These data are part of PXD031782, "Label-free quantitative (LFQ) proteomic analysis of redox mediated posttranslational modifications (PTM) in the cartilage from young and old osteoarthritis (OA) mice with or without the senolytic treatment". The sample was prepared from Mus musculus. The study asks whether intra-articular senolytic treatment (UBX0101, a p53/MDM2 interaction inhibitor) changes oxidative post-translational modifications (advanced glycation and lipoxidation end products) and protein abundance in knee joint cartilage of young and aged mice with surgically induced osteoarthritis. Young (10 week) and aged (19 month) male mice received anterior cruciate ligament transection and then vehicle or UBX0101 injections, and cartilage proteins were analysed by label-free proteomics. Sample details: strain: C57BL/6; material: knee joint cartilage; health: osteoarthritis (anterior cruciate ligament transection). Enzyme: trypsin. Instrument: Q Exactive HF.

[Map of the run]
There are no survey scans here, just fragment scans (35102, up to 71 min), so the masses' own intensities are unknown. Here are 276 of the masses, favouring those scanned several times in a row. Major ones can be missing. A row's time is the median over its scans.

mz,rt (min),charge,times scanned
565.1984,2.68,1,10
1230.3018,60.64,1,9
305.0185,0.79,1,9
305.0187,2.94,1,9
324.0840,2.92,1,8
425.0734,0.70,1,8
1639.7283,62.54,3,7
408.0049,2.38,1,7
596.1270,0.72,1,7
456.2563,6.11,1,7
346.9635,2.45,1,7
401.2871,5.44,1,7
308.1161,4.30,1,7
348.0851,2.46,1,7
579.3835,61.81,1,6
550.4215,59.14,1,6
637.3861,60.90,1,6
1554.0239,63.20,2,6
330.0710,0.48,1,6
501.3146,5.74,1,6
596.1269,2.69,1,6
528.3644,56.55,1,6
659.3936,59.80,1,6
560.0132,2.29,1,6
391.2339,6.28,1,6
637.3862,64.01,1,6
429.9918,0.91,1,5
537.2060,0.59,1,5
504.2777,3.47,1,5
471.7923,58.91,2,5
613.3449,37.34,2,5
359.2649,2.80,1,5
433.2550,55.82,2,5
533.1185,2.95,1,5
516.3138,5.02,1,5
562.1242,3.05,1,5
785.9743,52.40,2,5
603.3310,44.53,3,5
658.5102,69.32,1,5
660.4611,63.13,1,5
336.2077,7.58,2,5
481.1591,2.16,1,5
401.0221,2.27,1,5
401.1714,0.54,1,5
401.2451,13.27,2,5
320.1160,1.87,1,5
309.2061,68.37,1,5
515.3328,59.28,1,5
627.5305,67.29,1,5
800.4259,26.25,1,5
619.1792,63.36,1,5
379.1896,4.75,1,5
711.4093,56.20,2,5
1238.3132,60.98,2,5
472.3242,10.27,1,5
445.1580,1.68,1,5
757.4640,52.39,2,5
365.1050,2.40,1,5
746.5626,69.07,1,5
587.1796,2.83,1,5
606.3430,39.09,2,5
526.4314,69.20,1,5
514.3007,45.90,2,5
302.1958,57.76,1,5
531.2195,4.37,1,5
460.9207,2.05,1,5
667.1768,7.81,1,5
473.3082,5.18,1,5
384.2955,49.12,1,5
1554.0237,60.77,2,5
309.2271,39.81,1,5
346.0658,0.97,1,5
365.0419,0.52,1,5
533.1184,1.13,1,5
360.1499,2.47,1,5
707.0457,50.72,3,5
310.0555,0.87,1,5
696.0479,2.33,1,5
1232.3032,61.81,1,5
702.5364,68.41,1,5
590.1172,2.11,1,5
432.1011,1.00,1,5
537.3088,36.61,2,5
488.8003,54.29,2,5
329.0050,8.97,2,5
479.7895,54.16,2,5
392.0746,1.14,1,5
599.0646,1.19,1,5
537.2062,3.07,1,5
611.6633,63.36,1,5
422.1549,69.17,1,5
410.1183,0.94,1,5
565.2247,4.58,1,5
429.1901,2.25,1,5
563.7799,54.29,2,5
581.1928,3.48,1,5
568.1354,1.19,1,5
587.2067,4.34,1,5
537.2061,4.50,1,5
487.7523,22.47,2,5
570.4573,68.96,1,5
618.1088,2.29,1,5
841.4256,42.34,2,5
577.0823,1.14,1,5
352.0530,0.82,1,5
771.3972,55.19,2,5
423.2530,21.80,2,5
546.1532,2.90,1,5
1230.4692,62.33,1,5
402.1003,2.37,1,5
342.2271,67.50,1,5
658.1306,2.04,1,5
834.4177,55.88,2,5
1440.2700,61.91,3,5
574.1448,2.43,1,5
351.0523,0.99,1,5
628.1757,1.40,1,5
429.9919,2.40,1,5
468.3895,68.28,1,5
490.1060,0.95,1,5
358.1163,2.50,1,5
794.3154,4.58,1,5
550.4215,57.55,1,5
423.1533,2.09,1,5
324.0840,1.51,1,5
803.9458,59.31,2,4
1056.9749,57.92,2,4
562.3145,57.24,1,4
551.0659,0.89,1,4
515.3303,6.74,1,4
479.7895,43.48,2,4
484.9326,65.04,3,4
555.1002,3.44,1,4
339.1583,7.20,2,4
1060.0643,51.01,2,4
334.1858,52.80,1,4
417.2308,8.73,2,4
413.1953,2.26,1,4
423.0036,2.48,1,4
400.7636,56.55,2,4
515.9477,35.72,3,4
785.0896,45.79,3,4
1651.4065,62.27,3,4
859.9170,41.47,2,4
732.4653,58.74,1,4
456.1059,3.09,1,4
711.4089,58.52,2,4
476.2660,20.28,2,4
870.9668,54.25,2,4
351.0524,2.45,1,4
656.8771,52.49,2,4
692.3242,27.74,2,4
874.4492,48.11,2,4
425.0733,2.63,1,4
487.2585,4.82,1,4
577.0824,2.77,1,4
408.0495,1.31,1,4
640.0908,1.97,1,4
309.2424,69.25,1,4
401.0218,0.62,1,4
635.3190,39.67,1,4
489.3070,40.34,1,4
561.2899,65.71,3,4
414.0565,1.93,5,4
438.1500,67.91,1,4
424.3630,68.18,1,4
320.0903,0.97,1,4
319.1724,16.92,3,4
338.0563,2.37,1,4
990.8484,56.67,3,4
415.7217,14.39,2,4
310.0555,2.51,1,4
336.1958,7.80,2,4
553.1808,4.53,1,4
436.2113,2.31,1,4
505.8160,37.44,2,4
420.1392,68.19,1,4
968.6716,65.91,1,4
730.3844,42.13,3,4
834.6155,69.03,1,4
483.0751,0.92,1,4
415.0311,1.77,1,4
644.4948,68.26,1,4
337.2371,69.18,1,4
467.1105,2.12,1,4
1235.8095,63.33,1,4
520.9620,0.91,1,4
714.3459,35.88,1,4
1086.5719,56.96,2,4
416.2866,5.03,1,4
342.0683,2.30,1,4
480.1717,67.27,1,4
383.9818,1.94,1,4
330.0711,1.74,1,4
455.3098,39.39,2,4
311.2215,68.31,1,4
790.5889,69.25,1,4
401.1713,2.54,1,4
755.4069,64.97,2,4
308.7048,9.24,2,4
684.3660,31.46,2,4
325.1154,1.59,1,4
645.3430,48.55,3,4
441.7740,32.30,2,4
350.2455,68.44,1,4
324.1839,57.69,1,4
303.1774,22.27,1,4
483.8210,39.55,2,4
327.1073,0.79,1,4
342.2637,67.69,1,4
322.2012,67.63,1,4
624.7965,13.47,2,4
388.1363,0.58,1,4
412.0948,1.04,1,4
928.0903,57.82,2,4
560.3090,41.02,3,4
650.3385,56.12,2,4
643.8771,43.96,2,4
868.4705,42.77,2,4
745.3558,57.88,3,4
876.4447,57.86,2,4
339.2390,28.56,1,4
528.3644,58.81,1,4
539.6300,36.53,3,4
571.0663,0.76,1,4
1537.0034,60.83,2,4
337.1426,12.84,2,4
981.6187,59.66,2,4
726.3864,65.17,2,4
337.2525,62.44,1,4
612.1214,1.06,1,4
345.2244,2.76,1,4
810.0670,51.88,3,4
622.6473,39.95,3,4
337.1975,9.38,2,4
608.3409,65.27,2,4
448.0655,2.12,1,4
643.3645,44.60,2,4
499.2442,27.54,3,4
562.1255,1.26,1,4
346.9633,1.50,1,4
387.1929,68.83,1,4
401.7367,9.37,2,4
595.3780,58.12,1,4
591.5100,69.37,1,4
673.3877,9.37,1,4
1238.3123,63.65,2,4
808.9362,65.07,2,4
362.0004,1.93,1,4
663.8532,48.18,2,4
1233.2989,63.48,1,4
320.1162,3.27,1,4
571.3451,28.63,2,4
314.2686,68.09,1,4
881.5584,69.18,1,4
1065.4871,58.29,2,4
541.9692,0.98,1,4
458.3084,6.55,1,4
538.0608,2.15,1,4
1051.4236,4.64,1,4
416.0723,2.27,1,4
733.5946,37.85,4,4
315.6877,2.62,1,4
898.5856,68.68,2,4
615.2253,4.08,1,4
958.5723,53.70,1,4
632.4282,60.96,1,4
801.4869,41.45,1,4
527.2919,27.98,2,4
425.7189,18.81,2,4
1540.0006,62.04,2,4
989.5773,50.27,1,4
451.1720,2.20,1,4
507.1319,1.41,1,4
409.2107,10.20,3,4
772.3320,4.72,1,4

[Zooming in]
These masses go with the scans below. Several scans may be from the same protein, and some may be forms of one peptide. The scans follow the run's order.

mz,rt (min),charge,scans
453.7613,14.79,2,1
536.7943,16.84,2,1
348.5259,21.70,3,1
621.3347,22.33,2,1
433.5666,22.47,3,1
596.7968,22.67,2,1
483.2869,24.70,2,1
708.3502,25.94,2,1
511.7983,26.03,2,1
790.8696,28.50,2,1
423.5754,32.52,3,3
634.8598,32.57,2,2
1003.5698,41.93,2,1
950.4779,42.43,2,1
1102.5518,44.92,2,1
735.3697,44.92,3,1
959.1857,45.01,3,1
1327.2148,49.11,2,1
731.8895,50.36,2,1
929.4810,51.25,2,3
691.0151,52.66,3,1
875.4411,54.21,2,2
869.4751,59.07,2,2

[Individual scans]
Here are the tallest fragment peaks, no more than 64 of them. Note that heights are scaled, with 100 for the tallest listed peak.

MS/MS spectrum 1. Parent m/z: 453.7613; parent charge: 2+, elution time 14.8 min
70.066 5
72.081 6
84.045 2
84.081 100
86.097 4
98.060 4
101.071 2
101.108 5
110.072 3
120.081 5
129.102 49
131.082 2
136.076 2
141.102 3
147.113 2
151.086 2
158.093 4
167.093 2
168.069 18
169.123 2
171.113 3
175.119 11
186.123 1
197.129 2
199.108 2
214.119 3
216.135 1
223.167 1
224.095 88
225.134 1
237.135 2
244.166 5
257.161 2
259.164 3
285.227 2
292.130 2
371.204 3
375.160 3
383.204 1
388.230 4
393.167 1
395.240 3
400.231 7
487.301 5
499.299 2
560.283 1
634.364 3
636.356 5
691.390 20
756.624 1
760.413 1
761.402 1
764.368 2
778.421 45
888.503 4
Ranked matches:
- KSGFVNVR (near certain, 99%)
Ion assignments: immonium V = 72.081 | immonium K-NH3 = 84.081 | a1+ = 101.108 | immonium F = 120.081 | y1-NH3+ = 158.093 | y1+ = 175.119 | b2-NH3+ = 199.108 | b2+ = 216.135 | y2-NH3+ = 257.161 | int. SGF = 292.130 | y3-NH3+ = 371.204 | y3+ = 388.230 | y4+ = 487.301 | y5+ = 634.364 | y6+ = 691.390 | y7-H2O+ = 760.413 | y7-NH3+ = 761.402 | y7+ = 778.421

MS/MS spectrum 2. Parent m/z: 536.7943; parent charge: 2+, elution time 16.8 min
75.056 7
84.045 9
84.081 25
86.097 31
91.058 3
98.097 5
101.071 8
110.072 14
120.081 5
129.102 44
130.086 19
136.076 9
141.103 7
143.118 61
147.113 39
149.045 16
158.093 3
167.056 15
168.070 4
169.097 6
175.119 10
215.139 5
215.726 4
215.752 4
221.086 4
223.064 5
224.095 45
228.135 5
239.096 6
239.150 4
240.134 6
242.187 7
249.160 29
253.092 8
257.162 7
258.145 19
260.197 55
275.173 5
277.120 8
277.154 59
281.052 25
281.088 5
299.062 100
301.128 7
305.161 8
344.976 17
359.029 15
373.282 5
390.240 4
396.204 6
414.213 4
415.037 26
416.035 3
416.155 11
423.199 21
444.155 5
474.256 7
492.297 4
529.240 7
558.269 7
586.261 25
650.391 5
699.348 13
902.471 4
Ranked matches:
- [Carbamidomethyl]-IDHYIVQK (likely, 80%)
- IDH[Carbamidomethyl]YIVQK (long shot, 5%)
The fragments leave the site open.
Ion assignments for the first candidate: immonium Q-NH3 = 84.045 | immonium K-NH3 = 84.081 | immonium L/I = 86.097 | immonium Q = 101.071 | immonium H = 110.072 | y1-H2O+ = 129.102 | y1-NH3+ = 130.086 | immonium Y = 136.076 | a1+ = 143.118 | y1+ = 147.113 | y2-H2O+ = 257.162 | a2+ = 258.145 | y2+ = 275.173 | int. HYI = 414.213 | int. DHY = 416.155 | b3+ = 423.199 | int. DHYI = 529.240 | a4+ = 558.269 | b4+ = 586.261 | y5+ = 650.391 | b5+ = 699.348 | y7+ = 902.471

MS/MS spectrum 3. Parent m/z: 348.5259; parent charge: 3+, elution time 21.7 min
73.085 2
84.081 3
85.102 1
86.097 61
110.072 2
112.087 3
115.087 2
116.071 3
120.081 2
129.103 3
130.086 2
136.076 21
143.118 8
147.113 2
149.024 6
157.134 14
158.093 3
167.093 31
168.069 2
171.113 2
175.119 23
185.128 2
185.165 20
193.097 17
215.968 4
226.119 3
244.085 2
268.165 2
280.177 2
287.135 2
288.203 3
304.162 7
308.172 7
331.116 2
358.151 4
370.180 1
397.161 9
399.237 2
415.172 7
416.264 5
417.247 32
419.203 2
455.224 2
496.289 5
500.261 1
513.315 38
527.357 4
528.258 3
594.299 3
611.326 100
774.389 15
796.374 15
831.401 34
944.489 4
Ranked matches:
- VIGYH[Carbamidomethyl]LER (likely, 75%)
Ion assignments: immonium L/I = 86.097 | immonium H = 110.072 | immonium R-NH3 = 112.087 | immonium Y = 136.076 | int. IG-CO = 143.118 | y1-NH3+ = 158.093 | int. IG = 171.113 | y1+ = 175.119 | a2+ = 185.165 | int. H[Carbamidomethyl]L-CO = 280.177 | y2-NH3+ = 287.135 | y2+ = 304.162 | int. H[Carbamidomethyl]L = 308.172 | int. YH[Carbamidomethyl] = 358.151 | y3-H2O+ = 399.237 | int. GYH[Carbamidomethyl] = 415.172 | y3+ = 417.247 | int. IGYH[Carbamidomethyl] = 528.258 | y4-NH3+ = 594.299 | y4+ = 611.326 | y5+ = 774.389 | y7+ = 944.489

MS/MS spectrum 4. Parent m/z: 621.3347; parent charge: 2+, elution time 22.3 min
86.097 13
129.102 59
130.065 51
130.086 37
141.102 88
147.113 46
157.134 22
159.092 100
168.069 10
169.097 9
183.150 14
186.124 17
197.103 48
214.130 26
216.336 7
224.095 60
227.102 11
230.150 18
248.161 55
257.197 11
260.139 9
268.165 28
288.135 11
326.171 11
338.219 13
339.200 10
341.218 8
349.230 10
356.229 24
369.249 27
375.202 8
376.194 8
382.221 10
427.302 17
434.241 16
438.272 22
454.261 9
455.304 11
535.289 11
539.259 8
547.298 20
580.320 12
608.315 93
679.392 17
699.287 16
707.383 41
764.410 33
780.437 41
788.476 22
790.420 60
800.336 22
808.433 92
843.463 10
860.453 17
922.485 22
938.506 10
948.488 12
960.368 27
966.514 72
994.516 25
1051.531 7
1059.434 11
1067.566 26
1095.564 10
Ranked matches:
- GRPAPEVTWTK (near certain, 99%)
Ion assignments: y1-H2O+ = 129.102 | y1-NH3+ = 130.086 | int. PA-CO = 141.102 | y1+ = 147.113 | immonium W = 159.092 | int. PA = 169.097 | b2-NH3+ = 197.103 | b2+ = 214.130 | int. PE = 227.102 | y2-H2O+ = 230.150 | y2+ = 248.161 | int. TW-CO = 260.139 | int. TW = 288.135 | int. PEV = 326.171 | b4+ = 382.221 | y3+ = 434.241 | y4+ = 535.289 | a6+ = 580.320 | b6+ = 608.315 | a7+ = 679.392 | b7+ = 707.383 | a8+ = 780.437 | b8-H2O+ = 790.420 | b8+ = 808.433 | y7+ = 860.453 | a9+ = 966.514 | b9+ = 994.516 | a10+ = 1067.566 | b10+ = 1095.564

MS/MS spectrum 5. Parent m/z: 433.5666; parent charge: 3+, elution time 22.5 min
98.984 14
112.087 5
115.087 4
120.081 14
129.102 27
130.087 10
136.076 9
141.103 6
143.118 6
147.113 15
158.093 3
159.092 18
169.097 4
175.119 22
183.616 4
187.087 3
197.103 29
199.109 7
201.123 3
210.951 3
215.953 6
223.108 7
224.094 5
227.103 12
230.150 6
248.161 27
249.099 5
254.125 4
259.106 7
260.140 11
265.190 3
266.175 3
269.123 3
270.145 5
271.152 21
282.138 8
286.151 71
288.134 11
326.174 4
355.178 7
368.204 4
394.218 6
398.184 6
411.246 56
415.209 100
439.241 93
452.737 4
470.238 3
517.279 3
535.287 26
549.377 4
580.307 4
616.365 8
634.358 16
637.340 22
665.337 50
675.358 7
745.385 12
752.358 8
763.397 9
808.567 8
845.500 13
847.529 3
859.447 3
Compared with scan 4, the neutral mass is about 57.02 Da heavier. Shared peaks include that scan's y1+, y2+ and y4+. Shifted by that mass: scan 4's b2+ to 271.152, b4+ to 439.241, b6+ to 665.337.
Ranked matches:
- [Carbamidomethyl]-GRPAPEVTWTK (likely, 70%)
Ion assignments: immonium R-NH3 = 112.087 | y1-H2O+ = 129.102 | y1-NH3+ = 130.087 | y1+ = 147.113 | immonium W = 159.092 | y2-H2O+ = 230.150 | y2+ = 248.161 | b2-NH3+ = 254.125 | b5-NH3++ = 260.140 | b2+ = 271.152 | b3+ = 368.204 | a4+ = 411.246 | b4+ = 439.241 | y4-H2O+ = 517.279 | y4+ = 535.287 | y5+ = 634.358 | a6+ = 637.340 | b6+ = 665.337 | y6-H2O+ = 745.385 | y6+ = 763.397

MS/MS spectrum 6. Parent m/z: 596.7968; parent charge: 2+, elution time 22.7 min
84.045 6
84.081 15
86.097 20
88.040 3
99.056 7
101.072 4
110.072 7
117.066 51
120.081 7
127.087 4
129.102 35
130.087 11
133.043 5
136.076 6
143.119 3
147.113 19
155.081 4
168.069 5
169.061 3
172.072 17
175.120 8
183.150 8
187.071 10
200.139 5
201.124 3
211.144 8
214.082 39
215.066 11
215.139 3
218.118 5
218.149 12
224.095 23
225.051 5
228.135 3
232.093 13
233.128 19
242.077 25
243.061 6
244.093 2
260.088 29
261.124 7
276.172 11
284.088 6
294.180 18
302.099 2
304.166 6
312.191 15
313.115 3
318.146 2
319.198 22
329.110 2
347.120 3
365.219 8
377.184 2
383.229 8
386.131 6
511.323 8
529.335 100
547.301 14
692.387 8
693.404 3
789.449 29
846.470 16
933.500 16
Ranked matches:
- [Carbamidomethyl]-SDSGPYPLTAK (likely, 70%)
Ion assignments: immonium K-NH3 = 84.081 | immonium L/I = 86.097 | immonium D = 88.040 | a1+ = 117.066 | int. GP-CO = 127.087 | y1-H2O+ = 129.102 | y1-NH3+ = 130.087 | immonium Y = 136.076 | y1+ = 147.113 | int. GP = 155.081 | int. PL-CO = 183.150 | y2-H2O+ = 200.139 | y2-NH3+ = 201.124 | int. PL = 211.144 | int. LT = 215.139 | y2+ = 218.149 | a2+ = 232.093 | int. PY-CO = 233.128 | b2-H2O+ = 242.077 | b2+ = 260.088 | int. PY = 261.124 | int. PLT-H2O = 294.180 | int. PLT = 312.191 | int. GPY = 318.146 | y3+ = 319.198 | b3-H2O+ = 329.110 | b3+ = 347.120 | int. PLTA = 383.229 | b4-H2O+ = 386.131 | y5-H2O+ = 511.323 | y5+ = 529.335 | y7+ = 789.449 | y8+ = 846.470 | y9+ = 933.500

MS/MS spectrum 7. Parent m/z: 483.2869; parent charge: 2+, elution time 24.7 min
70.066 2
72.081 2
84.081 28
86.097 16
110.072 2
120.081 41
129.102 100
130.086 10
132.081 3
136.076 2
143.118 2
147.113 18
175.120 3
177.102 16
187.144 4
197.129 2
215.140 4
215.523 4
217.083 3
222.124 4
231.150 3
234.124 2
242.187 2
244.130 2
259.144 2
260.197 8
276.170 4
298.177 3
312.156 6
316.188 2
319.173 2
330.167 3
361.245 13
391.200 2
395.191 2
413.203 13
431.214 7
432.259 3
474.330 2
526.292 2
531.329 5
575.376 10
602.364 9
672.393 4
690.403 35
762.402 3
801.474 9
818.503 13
Ranked matches:
- FKDTITLK (near certain, 99%)
Ion assignments: immonium K-NH3 = 84.081 | immonium L/I = 86.097 | immonium F = 120.081 | y1-H2O+ = 129.102 | y1-NH3+ = 130.086 | y1+ = 147.113 | int. TI-CO = 187.144 | int. TI-H2O = 197.129 | int. TI = 215.140 | int. DT = 217.083 | y2-H2O+ = 242.187 | int. KD = 244.130 | b2-NH3+ = 259.144 | y2+ = 260.197 | b2+ = 276.170 | int. TIT-H2O = 298.177 | int. DTI-H2O = 312.156 | int. TIT = 316.188 | int. DTI = 330.167 | y3+ = 361.245 | b3+ = 391.200 | int. DTIT = 431.214 | y4+ = 474.330 | y5+ = 575.376 | y6-H2O+ = 672.393 | y6+ = 690.403 | y7-NH3+ = 801.474 | y7+ = 818.503

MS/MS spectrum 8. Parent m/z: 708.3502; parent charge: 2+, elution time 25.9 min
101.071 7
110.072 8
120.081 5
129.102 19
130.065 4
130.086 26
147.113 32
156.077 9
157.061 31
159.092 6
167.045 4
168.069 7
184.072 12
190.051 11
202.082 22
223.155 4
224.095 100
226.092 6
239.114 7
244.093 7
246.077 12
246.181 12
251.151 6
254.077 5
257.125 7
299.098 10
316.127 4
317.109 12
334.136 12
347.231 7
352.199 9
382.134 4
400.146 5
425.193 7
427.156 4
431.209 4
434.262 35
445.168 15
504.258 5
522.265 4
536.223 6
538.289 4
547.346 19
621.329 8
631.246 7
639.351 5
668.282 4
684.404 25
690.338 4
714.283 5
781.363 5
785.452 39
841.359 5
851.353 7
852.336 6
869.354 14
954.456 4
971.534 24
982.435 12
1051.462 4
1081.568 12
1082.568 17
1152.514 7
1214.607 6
Ranked matches:
- [Carbamidomethyl]-GSDQWTHISTVK (likely, 70%)
Ion assignments: immonium Q = 101.071 | immonium H = 110.072 | y1-H2O+ = 129.102 | y1-NH3+ = 130.086 | y1+ = 147.113 | immonium W = 159.092 | b2-H2O+ = 184.072 | b2+ = 202.082 | int. HI-CO = 223.155 | int. TH = 239.114 | int. DQ = 244.093 | y2+ = 246.181 | int. HI = 251.151 | b3-H2O+ = 299.098 | b3+ = 317.109 | y3+ = 347.231 | int. THI = 352.199 | int. WTH = 425.193 | b4-H2O+ = 427.156 | y4+ = 434.262 | b4+ = 445.168 | y5+ = 547.346 | b5+ = 631.246 | y6+ = 684.404 | b6-H2O+ = 714.283 | y7+ = 785.452 | a7+ = 841.359 | b7+ = 869.354 | y8+ = 971.534 | b8+ = 982.435 | b9-H2O+ = 1051.462 | y9-NH3+ = 1082.568 | b10-H2O+ = 1152.514 | y10+ = 1214.607

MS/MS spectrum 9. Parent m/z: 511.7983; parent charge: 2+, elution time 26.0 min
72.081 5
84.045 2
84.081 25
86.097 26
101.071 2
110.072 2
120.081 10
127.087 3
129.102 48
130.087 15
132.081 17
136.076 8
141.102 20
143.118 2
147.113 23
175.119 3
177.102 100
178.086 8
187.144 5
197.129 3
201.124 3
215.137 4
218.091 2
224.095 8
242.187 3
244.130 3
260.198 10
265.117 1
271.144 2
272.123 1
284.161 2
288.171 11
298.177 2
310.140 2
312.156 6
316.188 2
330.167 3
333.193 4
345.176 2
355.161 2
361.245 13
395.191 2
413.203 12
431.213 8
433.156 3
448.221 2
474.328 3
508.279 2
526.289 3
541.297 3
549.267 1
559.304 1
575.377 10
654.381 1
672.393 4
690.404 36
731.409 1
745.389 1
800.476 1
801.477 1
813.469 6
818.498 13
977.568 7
Relative to scan 7, the neutral mass is about 57.02 Da heavier. Recurring here: that scan's y1+, y2+, y3+, y4+, y5+, y6+ and y7+. Moved by the same mass: scan 7's b2+ to 333.193, b3+ to 448.221.
Ranked matches:
- [Carbamidomethyl]-FKDTITLK (very likely, 85%)
Ion assignments: immonium K-NH3 = 84.081 | immonium L/I = 86.097 | immonium F = 120.081 | y1-H2O+ = 129.102 | y1-NH3+ = 130.087 | y1+ = 147.113 | a1+ = 177.102 | y2-H2O+ = 242.187 | int. KD = 244.130 | y2+ = 260.198 | int. TIT-H2O = 298.177 | int. DTI-H2O = 312.156 | int. TIT = 316.188 | int. DTI = 330.167 | b2+ = 333.193 | int. KDT = 345.176 | y3+ = 361.245 | int. DTIT = 431.213 | b3+ = 448.221 | y4+ = 474.328 | b4+ = 549.267 | y5+ = 575.377 | y6-H2O+ = 672.393 | y6+ = 690.404 | b6-H2O+ = 745.389 | y7-NH3+ = 801.477 | y7+ = 818.498

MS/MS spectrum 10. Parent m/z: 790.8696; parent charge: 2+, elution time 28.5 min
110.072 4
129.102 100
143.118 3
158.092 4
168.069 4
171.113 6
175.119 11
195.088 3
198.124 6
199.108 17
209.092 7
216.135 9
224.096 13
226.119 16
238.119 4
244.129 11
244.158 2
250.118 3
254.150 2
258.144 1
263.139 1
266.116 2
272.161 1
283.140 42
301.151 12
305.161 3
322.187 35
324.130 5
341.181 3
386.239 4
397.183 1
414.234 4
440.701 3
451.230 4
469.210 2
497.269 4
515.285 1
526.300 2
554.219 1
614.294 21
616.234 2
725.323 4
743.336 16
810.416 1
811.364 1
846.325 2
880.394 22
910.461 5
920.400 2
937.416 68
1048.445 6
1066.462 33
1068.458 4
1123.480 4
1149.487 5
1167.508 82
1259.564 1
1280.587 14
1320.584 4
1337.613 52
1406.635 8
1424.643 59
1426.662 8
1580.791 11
Ranked matches:
- [Carbamidomethyl]-VSGLTEGHEYEFR (very likely, 85%)
Ion assignments: immonium H = 110.072 | a1+ = 129.102 | int. GL-CO = 143.118 | y1-NH3+ = 158.092 | int. GL = 171.113 | y1+ = 175.119 | int. GH = 195.088 | a2+ = 216.135 | b2-H2O+ = 226.119 | b2+ = 244.129 | int. GLT-H2O = 254.150 | int. SGL = 258.144 | int. GLT = 272.161 | b3-H2O+ = 283.140 | b3+ = 301.151 | y2-NH3+ = 305.161 | y2+ = 322.187 | int. EGH = 324.130 | a4+ = 386.239 | b4+ = 414.234 | y6++ = 440.701 | y3+ = 451.230 | y7++ = 469.210 | b5-H2O+ = 497.269 | b5+ = 515.285 | y4+ = 614.294 | y5-H2O+ = 725.323 | y5+ = 743.336 | y6+ = 880.394 | y7+ = 937.416 | y8-H2O+ = 1048.445 | y8+ = 1066.462 | y9-H2O+ = 1149.487 | y9+ = 1167.508 | b11+ = 1259.564 | y10+ = 1280.587 | y11-NH3+ = 1320.584 | y11+ = 1337.613 | b12+ = 1406.635 | y12+ = 1424.643

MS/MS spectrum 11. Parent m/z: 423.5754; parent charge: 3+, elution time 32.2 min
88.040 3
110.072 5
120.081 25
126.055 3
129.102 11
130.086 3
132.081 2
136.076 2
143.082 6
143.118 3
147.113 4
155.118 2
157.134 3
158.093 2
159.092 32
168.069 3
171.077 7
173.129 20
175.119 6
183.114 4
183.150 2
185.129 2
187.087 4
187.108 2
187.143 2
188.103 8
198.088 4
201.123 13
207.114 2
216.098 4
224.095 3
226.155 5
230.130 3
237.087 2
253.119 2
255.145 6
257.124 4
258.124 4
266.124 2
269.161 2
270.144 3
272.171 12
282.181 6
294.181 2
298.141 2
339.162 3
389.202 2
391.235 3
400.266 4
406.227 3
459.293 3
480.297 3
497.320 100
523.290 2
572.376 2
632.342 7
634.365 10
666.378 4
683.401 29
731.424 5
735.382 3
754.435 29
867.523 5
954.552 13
Ranked matches:
- NTVSLAWPKPR (near certain, 99%)
Ion assignments: int. LA-CO = 157.134 | y1-NH3+ = 158.093 | immonium W = 159.092 | int. TV-CO = 173.129 | y1+ = 175.119 | int. TV-H2O = 183.114 | int. LA = 185.129 | int. VS = 187.108 | a2+ = 188.103 | b2-H2O+ = 198.088 | int. TV = 201.123 | b2+ = 216.098 | int. PK = 226.155 | int. AW-CO = 230.130 | y2-NH3+ = 255.145 | int. AW = 258.124 | y2+ = 272.171 | b3-NH3+ = 298.141 | y3+ = 400.266 | y4-NH3+ = 480.297 | y4+ = 497.320 | y5-NH3+ = 666.378 | y5+ = 683.401 | y6+ = 754.435 | y7+ = 867.523 | y8+ = 954.552

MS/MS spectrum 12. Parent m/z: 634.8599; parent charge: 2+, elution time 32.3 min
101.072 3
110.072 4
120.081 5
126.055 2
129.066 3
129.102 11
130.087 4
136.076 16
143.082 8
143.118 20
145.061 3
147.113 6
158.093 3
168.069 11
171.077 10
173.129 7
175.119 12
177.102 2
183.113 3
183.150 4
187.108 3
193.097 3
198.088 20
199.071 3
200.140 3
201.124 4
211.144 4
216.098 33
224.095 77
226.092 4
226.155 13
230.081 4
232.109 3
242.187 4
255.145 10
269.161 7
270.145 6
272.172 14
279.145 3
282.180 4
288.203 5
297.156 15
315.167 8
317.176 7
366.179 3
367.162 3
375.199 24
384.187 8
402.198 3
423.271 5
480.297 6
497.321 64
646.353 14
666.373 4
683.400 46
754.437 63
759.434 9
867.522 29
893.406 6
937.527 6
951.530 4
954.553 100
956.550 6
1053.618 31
Same neutral mass as scan 11, in a different charge state and at about the same time. Recurring here: scan 11's b2+, y1+, y2+, y4+, y5+, y6+, y7+ and y8+.
Ranked matches:
- NTVSLAWPKPR (near certain, 99%)
Ion assignments: y1-NH3+ = 158.093 | int. TV-CO = 173.129 | y1+ = 175.119 | int. TV-H2O = 183.113 | int. VS = 187.108 | b2-H2O+ = 198.088 | b2-NH3+ = 199.071 | int. TV = 201.124 | b2+ = 216.098 | int. PK = 226.155 | y2-NH3+ = 255.145 | y2+ = 272.172 | b3-H2O+ = 297.156 | b3+ = 315.167 | b4-H2O+ = 384.187 | b4+ = 402.198 | y4-NH3+ = 480.297 | y4+ = 497.321 | y5-NH3+ = 666.373 | y5+ = 683.400 | y6+ = 754.437 | y7+ = 867.522 | y8-NH3+ = 937.527 | y8+ = 954.553 | y9+ = 1053.618

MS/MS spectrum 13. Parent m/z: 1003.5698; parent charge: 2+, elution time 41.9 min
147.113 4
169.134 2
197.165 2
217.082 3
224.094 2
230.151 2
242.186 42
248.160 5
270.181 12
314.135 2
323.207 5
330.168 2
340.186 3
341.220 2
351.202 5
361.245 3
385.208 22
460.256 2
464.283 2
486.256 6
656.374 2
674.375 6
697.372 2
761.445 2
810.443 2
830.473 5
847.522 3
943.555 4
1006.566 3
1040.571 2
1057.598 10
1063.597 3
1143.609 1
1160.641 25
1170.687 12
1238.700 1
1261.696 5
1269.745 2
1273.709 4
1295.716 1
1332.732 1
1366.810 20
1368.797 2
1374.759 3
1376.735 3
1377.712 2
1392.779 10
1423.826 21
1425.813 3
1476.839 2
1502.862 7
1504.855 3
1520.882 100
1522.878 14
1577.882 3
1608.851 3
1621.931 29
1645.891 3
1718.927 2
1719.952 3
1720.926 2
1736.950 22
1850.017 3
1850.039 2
Ranked matches:
- [Carbamidomethyl]-VLDTPGPVLNLRPTDITK (very likely, 85%)
Ion assignments: y1+ = 147.113 | int. DT = 217.082 | y2-H2O+ = 230.151 | a2+ = 242.186 | y2+ = 248.160 | b2+ = 270.181 | int. DTP = 314.135 | int. LDT = 330.168 | int. LNL = 341.220 | int. PGPV = 351.202 | y3+ = 361.245 | b3+ = 385.208 | b4+ = 486.256 | y6+ = 674.375 | y7+ = 830.473 | y8+ = 943.555 | y9-NH3+ = 1040.571 | y9+ = 1057.598 | y10+ = 1170.687 | y11+ = 1269.745 | y12+ = 1366.810 | y13+ = 1423.826 | y14-H2O+ = 1502.862 | y14+ = 1520.882 | y15+ = 1621.931 | b15+ = 1645.891 | y16-H2O+ = 1718.927 | y16+ = 1736.950 | y17+ = 1850.039

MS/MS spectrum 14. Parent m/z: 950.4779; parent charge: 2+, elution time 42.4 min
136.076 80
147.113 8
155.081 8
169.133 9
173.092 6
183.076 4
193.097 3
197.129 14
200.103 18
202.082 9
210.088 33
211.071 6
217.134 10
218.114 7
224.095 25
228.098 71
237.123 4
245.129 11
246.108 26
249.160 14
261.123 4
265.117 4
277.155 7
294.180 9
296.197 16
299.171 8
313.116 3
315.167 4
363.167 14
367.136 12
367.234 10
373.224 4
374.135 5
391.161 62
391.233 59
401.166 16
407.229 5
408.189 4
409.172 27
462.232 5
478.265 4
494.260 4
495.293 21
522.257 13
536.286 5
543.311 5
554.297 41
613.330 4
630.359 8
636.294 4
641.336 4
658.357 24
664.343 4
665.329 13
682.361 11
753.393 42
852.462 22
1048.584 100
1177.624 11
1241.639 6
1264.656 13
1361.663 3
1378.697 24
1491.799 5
Ranked matches:
- [Carbamidomethyl]-STYLNSEPVVAQYPFK (likely, 75%)
Ion assignments: immonium Y = 136.076 | y1+ = 147.113 | int. PV-CO = 169.133 | int. PV = 197.129 | int. AQ = 200.103 | int. NS = 202.082 | int. PF-CO = 217.134 | a2+ = 218.114 | b2-H2O+ = 228.098 | int. TY-CO = 237.123 | int. PF = 245.129 | b2+ = 246.108 | int. YP = 261.123 | int. TY = 265.117 | y2-NH3+ = 277.155 | y2+ = 294.180 | int. PVV = 296.197 | int. VAQ = 299.171 | int. LNS = 315.167 | int. AQY = 363.167 | int. PVVA = 367.234 | y3-H2O+ = 373.224 | b3-H2O+ = 391.161 | y3+ = 391.233 | int. YPF = 408.189 | b3+ = 409.172 | int. VAQY = 462.232 | a4+ = 494.260 | int. PVVAQ = 495.293 | b4+ = 522.257 | y4-H2O+ = 536.286 | y4+ = 554.297 | b5+ = 636.294 | int. PVVAQY = 658.357 | y5-NH3+ = 665.329 | y5+ = 682.361 | y6+ = 753.393 | y7+ = 852.462 | y9+ = 1048.584 | y10+ = 1177.624 | y11+ = 1264.656 | y12-NH3+ = 1361.663 | y12+ = 1378.697 | y13+ = 1491.799

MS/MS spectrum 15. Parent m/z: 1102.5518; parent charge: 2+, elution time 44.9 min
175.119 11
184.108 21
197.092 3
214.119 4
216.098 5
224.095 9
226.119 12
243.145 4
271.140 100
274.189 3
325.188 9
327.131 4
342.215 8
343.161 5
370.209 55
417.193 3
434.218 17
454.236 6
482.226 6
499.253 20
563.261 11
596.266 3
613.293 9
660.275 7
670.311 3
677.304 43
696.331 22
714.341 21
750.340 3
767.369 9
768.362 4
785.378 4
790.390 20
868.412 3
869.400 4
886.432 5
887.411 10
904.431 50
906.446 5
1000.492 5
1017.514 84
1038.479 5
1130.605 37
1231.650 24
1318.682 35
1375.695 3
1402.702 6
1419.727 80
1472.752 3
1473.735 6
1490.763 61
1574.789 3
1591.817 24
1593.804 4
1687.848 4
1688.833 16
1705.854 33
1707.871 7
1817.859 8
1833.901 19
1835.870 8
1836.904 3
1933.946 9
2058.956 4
Ranked matches:
- [Carbamidomethyl]-VNVENTATSTILNINEC[Carbamidomethyl]VR (likely, 65%)
Ion assignments: y1+ = 175.119 | int. NV = 214.119 | int. NT = 216.098 | a2+ = 243.145 | b2+ = 271.140 | y2+ = 274.189 | a3+ = 342.215 | int. NVE = 343.161 | b3+ = 370.209 | y3-NH3+ = 417.193 | y3+ = 434.218 | b4-NH3+ = 482.226 | b4+ = 499.253 | y4+ = 563.261 | b5-NH3+ = 596.266 | b5+ = 613.293 | y5-NH3+ = 660.275 | y5+ = 677.304 | b6-H2O+ = 696.331 | b6+ = 714.341 | b7-H2O+ = 767.369 | b7+ = 785.378 | y6+ = 790.390 | b8-H2O+ = 868.412 | b8-NH3+ = 869.400 | b8+ = 886.432 | y7-NH3+ = 887.411 | y7+ = 904.431 | y8-NH3+ = 1000.492 | y8+ = 1017.514 | y9+ = 1130.605 | y10+ = 1231.650 | y11+ = 1318.682 | y12-NH3+ = 1402.702 | y12+ = 1419.727 | y13-H2O+ = 1472.752 | y13-NH3+ = 1473.735 | y13+ = 1490.763 | y14-NH3+ = 1574.789 | y14+ = 1591.817 | y15-H2O+ = 1687.848 | y15-NH3+ = 1688.833 | y15+ = 1705.854 | y16-NH3+ = 1817.859

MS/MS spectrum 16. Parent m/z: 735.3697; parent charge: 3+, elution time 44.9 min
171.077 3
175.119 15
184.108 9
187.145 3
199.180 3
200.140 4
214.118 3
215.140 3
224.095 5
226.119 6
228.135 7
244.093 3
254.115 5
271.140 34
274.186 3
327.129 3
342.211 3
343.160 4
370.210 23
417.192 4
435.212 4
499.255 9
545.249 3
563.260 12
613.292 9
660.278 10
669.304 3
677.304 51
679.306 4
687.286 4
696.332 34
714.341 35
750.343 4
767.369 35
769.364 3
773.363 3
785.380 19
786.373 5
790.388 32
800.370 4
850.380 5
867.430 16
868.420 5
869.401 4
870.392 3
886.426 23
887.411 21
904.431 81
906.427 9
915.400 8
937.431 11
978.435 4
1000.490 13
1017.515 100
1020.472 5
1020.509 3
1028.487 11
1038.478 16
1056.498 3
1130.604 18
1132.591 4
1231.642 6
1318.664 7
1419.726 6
Ranked matches:
- [Carbamidomethyl]-VNVENTATSTILNINEC[Carbamidomethyl]VR (likely, 70%)
Ion assignments: y1+ = 175.119 | int. TI-CO = 187.145 | int. LN-CO = 200.140 | int. NV = 214.118 | int. TI = 215.140 | int. LN = 228.135 | int. EN = 244.093 | b2-NH3+ = 254.115 | b2+ = 271.140 | y2+ = 274.186 | a3+ = 342.211 | int. NVE = 343.160 | b3+ = 370.210 | y3-NH3+ = 417.192 | b4+ = 499.255 | y4-H2O+ = 545.249 | y4+ = 563.260 | b5+ = 613.292 | y5-NH3+ = 660.278 | y5+ = 677.304 | b6-H2O+ = 696.332 | b6+ = 714.341 | b7-H2O+ = 767.369 | y6-NH3+ = 773.363 | b7+ = 785.380 | y6+ = 790.388 | b8-H2O+ = 868.420 | b8-NH3+ = 869.401 | b8+ = 886.426 | y7-NH3+ = 887.411 | y7+ = 904.431 | y8-NH3+ = 1000.490 | y8+ = 1017.515 | b10-H2O+ = 1056.498 | y9+ = 1130.604 | y10+ = 1231.642 | y12+ = 1419.726

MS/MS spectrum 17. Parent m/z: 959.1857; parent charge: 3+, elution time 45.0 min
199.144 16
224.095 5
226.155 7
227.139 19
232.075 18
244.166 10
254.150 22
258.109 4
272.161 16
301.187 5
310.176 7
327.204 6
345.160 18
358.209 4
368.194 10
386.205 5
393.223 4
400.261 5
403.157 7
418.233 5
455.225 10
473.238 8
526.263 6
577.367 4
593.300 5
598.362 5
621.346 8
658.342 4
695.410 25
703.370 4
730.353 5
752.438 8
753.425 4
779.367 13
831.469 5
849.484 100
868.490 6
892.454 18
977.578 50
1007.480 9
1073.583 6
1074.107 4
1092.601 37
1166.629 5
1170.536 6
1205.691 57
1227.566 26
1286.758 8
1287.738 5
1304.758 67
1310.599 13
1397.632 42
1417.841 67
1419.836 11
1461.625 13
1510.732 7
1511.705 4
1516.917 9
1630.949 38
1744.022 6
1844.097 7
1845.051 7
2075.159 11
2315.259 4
Ranked matches:
- [Carbamidomethyl]-LTNSAGEATETLNVIVLDKPGPPTGPVK (toss-up, 55%)
- [Carbamidomethyl]-LTNSAGEATETLNVIVLDKPGPPTGVPK (long shot, 15%)
The peaks leave doubt about the order of one residue pair.
Ion assignments for the first candidate: int. KP = 226.155 | a2+ = 244.166 | b2-H2O+ = 254.150 | int. AGE = 258.109 | b2+ = 272.161 | int. LNV = 327.204 | a3+ = 358.209 | b3-H2O+ = 368.194 | b3+ = 386.205 | y4+ = 400.261 | b4-H2O+ = 455.225 | b4+ = 473.238 | b5-H2O+ = 526.263 | y6+ = 598.362 | y7+ = 695.410 | y8+ = 752.438 | y9-H2O+ = 831.469 | y9+ = 849.484 | y10+ = 977.578 | y11+ = 1092.601 | y23++ = 1166.629 | y12+ = 1205.691 | b12-H2O+ = 1227.566 | y13-H2O+ = 1286.758 | y13-NH3+ = 1287.738 | y13+ = 1304.758 | y14+ = 1417.841 | y15+ = 1516.917 | y16+ = 1630.949 | y17+ = 1744.022 | y18+ = 1845.051 | y20+ = 2075.159 | y23-NH3+ = 2315.259

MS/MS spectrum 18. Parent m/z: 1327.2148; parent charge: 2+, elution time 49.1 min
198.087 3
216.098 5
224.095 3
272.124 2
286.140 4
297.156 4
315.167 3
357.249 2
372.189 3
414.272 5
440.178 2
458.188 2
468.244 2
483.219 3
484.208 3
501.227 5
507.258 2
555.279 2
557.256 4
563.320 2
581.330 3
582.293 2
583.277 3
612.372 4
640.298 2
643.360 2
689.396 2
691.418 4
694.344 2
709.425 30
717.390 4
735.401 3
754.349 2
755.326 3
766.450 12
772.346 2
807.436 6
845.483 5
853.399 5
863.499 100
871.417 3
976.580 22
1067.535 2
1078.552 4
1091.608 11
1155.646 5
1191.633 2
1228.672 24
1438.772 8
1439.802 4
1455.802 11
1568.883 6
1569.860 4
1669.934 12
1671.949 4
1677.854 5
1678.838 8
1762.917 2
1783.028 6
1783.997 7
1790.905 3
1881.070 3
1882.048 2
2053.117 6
Ranked matches:
- NTVGEVGDVITIQVHDIPGPPTGPIK (near certain, 99%)
Ion assignments: b2-H2O+ = 198.087 | b2+ = 216.098 | int. VGD = 272.124 | int. VGE = 286.140 | b3-H2O+ = 297.156 | b3+ = 315.167 | y3+ = 357.249 | b4+ = 372.189 | y4+ = 414.272 | b5-H2O+ = 483.219 | b5-NH3+ = 484.208 | b5+ = 501.227 | int. PGPPTG = 507.258 | int. PPTGPI = 563.320 | b6-H2O+ = 582.293 | b6-NH3+ = 583.277 | y6+ = 612.372 | b7-NH3+ = 640.298 | y7-H2O+ = 691.418 | y7+ = 709.425 | b8-H2O+ = 754.349 | b8-NH3+ = 755.326 | y8+ = 766.450 | b8+ = 772.346 | y9-H2O+ = 845.483 | b9-H2O+ = 853.399 | y9+ = 863.499 | b9+ = 871.417 | y10+ = 976.580 | b11-H2O+ = 1067.535 | y11+ = 1091.608 | y12+ = 1228.672 | y14-NH3+ = 1438.772 | y14+ = 1455.802 | y15+ = 1568.883 | y16+ = 1669.934 | b16+ = 1677.854 | y17+ = 1783.028 | b17+ = 1790.905

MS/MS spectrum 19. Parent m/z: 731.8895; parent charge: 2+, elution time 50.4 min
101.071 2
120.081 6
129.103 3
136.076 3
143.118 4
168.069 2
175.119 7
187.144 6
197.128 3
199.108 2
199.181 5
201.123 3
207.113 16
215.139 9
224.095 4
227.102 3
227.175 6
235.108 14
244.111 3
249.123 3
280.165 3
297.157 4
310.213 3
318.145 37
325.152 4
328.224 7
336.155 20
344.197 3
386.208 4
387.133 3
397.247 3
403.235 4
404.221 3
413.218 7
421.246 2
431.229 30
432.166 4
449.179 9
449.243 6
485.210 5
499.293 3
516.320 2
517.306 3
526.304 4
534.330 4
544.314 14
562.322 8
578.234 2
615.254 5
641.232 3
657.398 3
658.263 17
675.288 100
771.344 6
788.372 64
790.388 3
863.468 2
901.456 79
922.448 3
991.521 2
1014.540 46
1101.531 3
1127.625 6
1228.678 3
Ranked matches:
- SFTLLIIPEC[Carbamidomethyl]NR (near certain, 99%)
Ion assignments: immonium F = 120.081 | y1+ = 175.119 | int. TL-CO = 187.144 | int. TL-H2O = 197.128 | int. PE-CO = 199.108 | int. LL-CO = 199.181 | a2+ = 207.113 | int. TL = 215.139 | int. PE = 227.102 | int. LL = 227.175 | b2+ = 235.108 | int. FT = 249.123 | int. TLL-H2O = 310.213 | b3-H2O+ = 318.145 | int. TLL = 328.224 | b3+ = 336.155 | int. PEC[Carbamidomethyl] = 387.133 | a4+ = 421.246 | b4-H2O+ = 431.229 | y3-NH3+ = 432.166 | b4+ = 449.243 | a5+ = 534.330 | b5-H2O+ = 544.314 | b5+ = 562.322 | y4+ = 578.234 | b6-H2O+ = 657.398 | y5-NH3+ = 658.263 | y5+ = 675.288 | y6-NH3+ = 771.344 | y6+ = 788.372 | y7+ = 901.456 | y8+ = 1014.540 | y9+ = 1127.625 | y10+ = 1228.678

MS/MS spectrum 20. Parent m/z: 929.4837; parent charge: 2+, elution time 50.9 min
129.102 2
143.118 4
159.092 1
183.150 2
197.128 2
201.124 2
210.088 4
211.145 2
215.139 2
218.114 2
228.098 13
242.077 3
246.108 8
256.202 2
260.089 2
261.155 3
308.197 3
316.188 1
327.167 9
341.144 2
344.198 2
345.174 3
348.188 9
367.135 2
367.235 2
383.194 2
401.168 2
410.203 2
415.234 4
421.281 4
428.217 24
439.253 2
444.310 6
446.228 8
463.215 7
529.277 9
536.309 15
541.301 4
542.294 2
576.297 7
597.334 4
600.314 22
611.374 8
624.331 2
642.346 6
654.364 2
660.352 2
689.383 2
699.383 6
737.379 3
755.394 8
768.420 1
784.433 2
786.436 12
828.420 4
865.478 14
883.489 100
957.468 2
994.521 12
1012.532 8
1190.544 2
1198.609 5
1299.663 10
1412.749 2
Ranked matches:
- [Carbamidomethyl]-TSVTLTWEPPLLDGGSK (likely, 75%)
Ion assignments: y1-H2O+ = 129.102 | immonium W = 159.092 | int. PL-CO = 183.150 | int. TL-H2O = 197.128 | int. VT = 201.124 | int. PL = 211.145 | int. TL = 215.139 | a2+ = 218.114 | b2-H2O+ = 228.098 | b2+ = 246.108 | int. PPL = 308.197 | int. TLT = 316.188 | b3-H2O+ = 327.167 | b3+ = 345.174 | y4+ = 348.188 | int. PPLL = 421.281 | b4-H2O+ = 428.217 | int. PLLD = 439.253 | b4+ = 446.228 | y5+ = 463.215 | int. PPLLD = 536.309 | b5-H2O+ = 541.301 | y6+ = 576.297 | b6-H2O+ = 642.346 | b6+ = 660.352 | y7+ = 689.383 | y8-H2O+ = 768.420 | y8+ = 786.436 | b7-H2O+ = 828.420 | y9-H2O+ = 865.478 | y9+ = 883.489 | b8-H2O+ = 957.468 | y10-H2O+ = 994.521 | y10+ = 1012.532 | y11+ = 1198.609 | y12+ = 1299.663 | y13+ = 1412.749

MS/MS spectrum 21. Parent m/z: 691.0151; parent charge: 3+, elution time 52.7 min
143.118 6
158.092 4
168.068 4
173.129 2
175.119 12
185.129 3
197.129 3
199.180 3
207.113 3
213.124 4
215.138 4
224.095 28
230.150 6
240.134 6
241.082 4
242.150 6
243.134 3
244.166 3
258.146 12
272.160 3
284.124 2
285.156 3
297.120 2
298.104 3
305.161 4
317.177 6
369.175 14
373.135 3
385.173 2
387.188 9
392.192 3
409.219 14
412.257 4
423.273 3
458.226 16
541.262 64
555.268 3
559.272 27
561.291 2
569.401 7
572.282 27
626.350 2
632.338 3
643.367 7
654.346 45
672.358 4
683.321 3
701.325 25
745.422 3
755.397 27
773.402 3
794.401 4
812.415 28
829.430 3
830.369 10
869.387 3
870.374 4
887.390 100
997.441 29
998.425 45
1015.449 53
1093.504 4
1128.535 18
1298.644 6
Ranked matches:
- [Carbamidomethyl]-VTEATITGLIQGEEYSFR (likely, 75%)
Ion assignments: y1-NH3+ = 158.092 | y1+ = 175.119 | int. TI-H2O = 197.129 | int. TI = 215.138 | a2+ = 230.150 | b2-H2O+ = 240.134 | int. IQ = 242.150 | b2+ = 258.146 | int. ITG = 272.160 | y2-NH3+ = 305.161 | b3-H2O+ = 369.175 | b3+ = 387.188 | y3-NH3+ = 392.192 | y3+ = 409.219 | int. GLIQ = 412.257 | b4+ = 458.226 | b5-H2O+ = 541.262 | b5+ = 559.272 | y4+ = 572.282 | b6-H2O+ = 654.346 | b6+ = 672.358 | y5-H2O+ = 683.321 | y5+ = 701.325 | b7-H2O+ = 755.397 | b7+ = 773.402 | b8-H2O+ = 812.415 | y6+ = 830.369 | y7-H2O+ = 869.387 | y7+ = 887.390 | y8-H2O+ = 997.441 | y8-NH3+ = 998.425 | y8+ = 1015.449 | y9+ = 1128.535 | y11+ = 1298.644

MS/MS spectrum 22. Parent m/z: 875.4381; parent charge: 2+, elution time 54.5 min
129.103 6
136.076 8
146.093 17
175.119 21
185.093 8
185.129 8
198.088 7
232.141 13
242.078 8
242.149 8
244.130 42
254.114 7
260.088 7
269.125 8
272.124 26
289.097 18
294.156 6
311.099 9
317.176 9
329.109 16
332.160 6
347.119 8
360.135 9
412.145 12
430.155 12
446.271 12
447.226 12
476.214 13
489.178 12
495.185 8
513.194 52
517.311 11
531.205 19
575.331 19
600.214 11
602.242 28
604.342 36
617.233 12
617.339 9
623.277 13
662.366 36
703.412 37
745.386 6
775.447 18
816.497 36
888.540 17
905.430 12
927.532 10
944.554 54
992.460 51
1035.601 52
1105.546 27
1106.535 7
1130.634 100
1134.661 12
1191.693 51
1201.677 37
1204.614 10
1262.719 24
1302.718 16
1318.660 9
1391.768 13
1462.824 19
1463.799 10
Ranked matches:
- [Carbamyl]-DTSTTAWQIVSATVAR (likely, 75%)
Ion assignments: y1+ = 175.119 | b2-H2O+ = 242.078 | b2+ = 260.088 | b3-H2O+ = 329.109 | b3+ = 347.119 | b4-H2O+ = 430.155 | y4+ = 446.271 | y5+ = 517.311 | b5-H2O+ = 531.205 | b6-H2O+ = 602.242 | y6+ = 604.342 | y7+ = 703.412 | y8+ = 816.497 | y9-NH3+ = 927.532 | y9+ = 944.554 | y10+ = 1130.634 | y11+ = 1201.677 | y12+ = 1302.718

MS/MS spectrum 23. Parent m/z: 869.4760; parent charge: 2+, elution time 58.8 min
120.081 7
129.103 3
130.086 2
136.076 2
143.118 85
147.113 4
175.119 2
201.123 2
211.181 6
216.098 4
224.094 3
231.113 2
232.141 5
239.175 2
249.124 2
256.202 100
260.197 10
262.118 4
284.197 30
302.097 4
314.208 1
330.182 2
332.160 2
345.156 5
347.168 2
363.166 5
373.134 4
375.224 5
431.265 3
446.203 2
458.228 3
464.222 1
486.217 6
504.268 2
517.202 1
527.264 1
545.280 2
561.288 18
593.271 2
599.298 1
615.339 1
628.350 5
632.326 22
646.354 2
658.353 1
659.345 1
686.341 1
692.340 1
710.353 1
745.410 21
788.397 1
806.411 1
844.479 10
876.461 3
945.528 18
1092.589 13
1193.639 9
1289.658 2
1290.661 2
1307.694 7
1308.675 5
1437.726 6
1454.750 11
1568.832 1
Ranked matches:
- [Carbamidomethyl]-LLFNTFTVLAGEDLK (likely, 65%)
Ion assignments: immonium F = 120.081 | y1-H2O+ = 129.103 | y1-NH3+ = 130.086 | a1+ = 143.118 | y1+ = 147.113 | int. TV = 201.123 | int. NT = 216.098 | int. TF-H2O = 231.113 | int. TF = 249.124 | a2+ = 256.202 | y2+ = 260.197 | int. FN = 262.118 | b2+ = 284.197 | int. GED = 302.097 | int. TVL = 314.208 | int. FNT-H2O = 345.156 | int. FNT = 363.166 | int. AGED = 373.134 | y3+ = 375.224 | b3+ = 431.265 | y4+ = 504.268 | y5+ = 561.288 | b5-H2O+ = 628.350 | y6+ = 632.326 | b5+ = 646.354 | y7+ = 745.410 | y8+ = 844.479 | b7-H2O+ = 876.461 | y9+ = 945.528 | y10+ = 1092.589 | y11+ = 1193.639 | y12-NH3+ = 1290.661 | y12+ = 1307.694 | y13-NH3+ = 1437.726 | y13+ = 1454.750

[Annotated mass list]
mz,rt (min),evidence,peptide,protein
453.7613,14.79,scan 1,KSGFVNVR,Ttn
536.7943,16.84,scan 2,[Carbamidomethyl]-IDHYIVQK (site uncertain),Ttn
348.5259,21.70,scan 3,VIGYH[Carbamidomethyl]LER (uncertain),"Ttn, if the peptide is right"
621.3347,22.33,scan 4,GRPAPEVTWTK,Ttn
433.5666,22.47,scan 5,[Carbamidomethyl]-GRPAPEVTWTK (uncertain),"Ttn, if the peptide is right"
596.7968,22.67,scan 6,[Carbamidomethyl]-SDSGPYPLTAK (uncertain),"Ttn, if the peptide is right"
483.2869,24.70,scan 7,FKDTITLK,Ttn
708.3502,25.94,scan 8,[Carbamidomethyl]-GSDQWTHISTVK (uncertain),"Ttn, if the peptide is right"
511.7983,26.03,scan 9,[Carbamidomethyl]-FKDTITLK,Ttn
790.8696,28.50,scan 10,[Carbamidomethyl]-VSGLTEGHEYEFR,Ttn
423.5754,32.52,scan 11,NTVSLAWPKPR,Ttn
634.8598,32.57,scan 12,NTVSLAWPKPR,Ttn
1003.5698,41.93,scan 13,[Carbamidomethyl]-VLDTPGPVLNLRPTDITK,Ttn
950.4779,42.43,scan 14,[Carbamidomethyl]-STYLNSEPVVAQYPFK (uncertain),"Ttn, if the peptide is right"
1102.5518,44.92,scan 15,[Carbamidomethyl]-VNVENTATSTILNINEC[Carbamidomethyl]VR (uncertain),"Ttn, if the peptide is right"
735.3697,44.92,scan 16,[Carbamidomethyl]-VNVENTATSTILNINEC[Carbamidomethyl]VR (uncertain),"Ttn, if the peptide is right"
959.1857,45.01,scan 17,[Carbamidomethyl]-LTNSAGEATETLNVIVLDKPGPPTGPVK (uncertain),"Ttn, if the peptide is right"
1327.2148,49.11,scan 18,NTVGEVGDVITIQVHDIPGPPTGPIK,Ttn
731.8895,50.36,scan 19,SFTLLIIPEC[Carbamidomethyl]NR,Ttn
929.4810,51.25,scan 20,[Carbamidomethyl]-TSVTLTWEPPLLDGGSK (uncertain),"Ttn, if the peptide is right"
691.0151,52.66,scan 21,[Carbamidomethyl]-VTEATITGLIQGEEYSFR (uncertain),"Ttn, if the peptide is right"
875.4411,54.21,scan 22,[Carbamyl]-DTSTTAWQIVSATVAR (uncertain),"Ttn, if the peptide is right"
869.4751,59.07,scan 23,[Carbamidomethyl]-LLFNTFTVLAGEDLK (uncertain),"Ttn, if the peptide is right"

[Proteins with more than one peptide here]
- Scans 1, 2, 4, 7, 9, 10, 11, 12, 13, 18 and 19: 9 peptides of Titin (Ttn, A2ASS6). These scans cover residues 22591-22601, 22617-22628, 22645-22670, 22768-22778, 22931-22956, 23256-23263, 23376-23383 and 23505-23517 of its 35213 residues. Scans 3, 5, 6, 8, 14, 15, 16, 17, 20, 21, 22 and 23 may belong here too.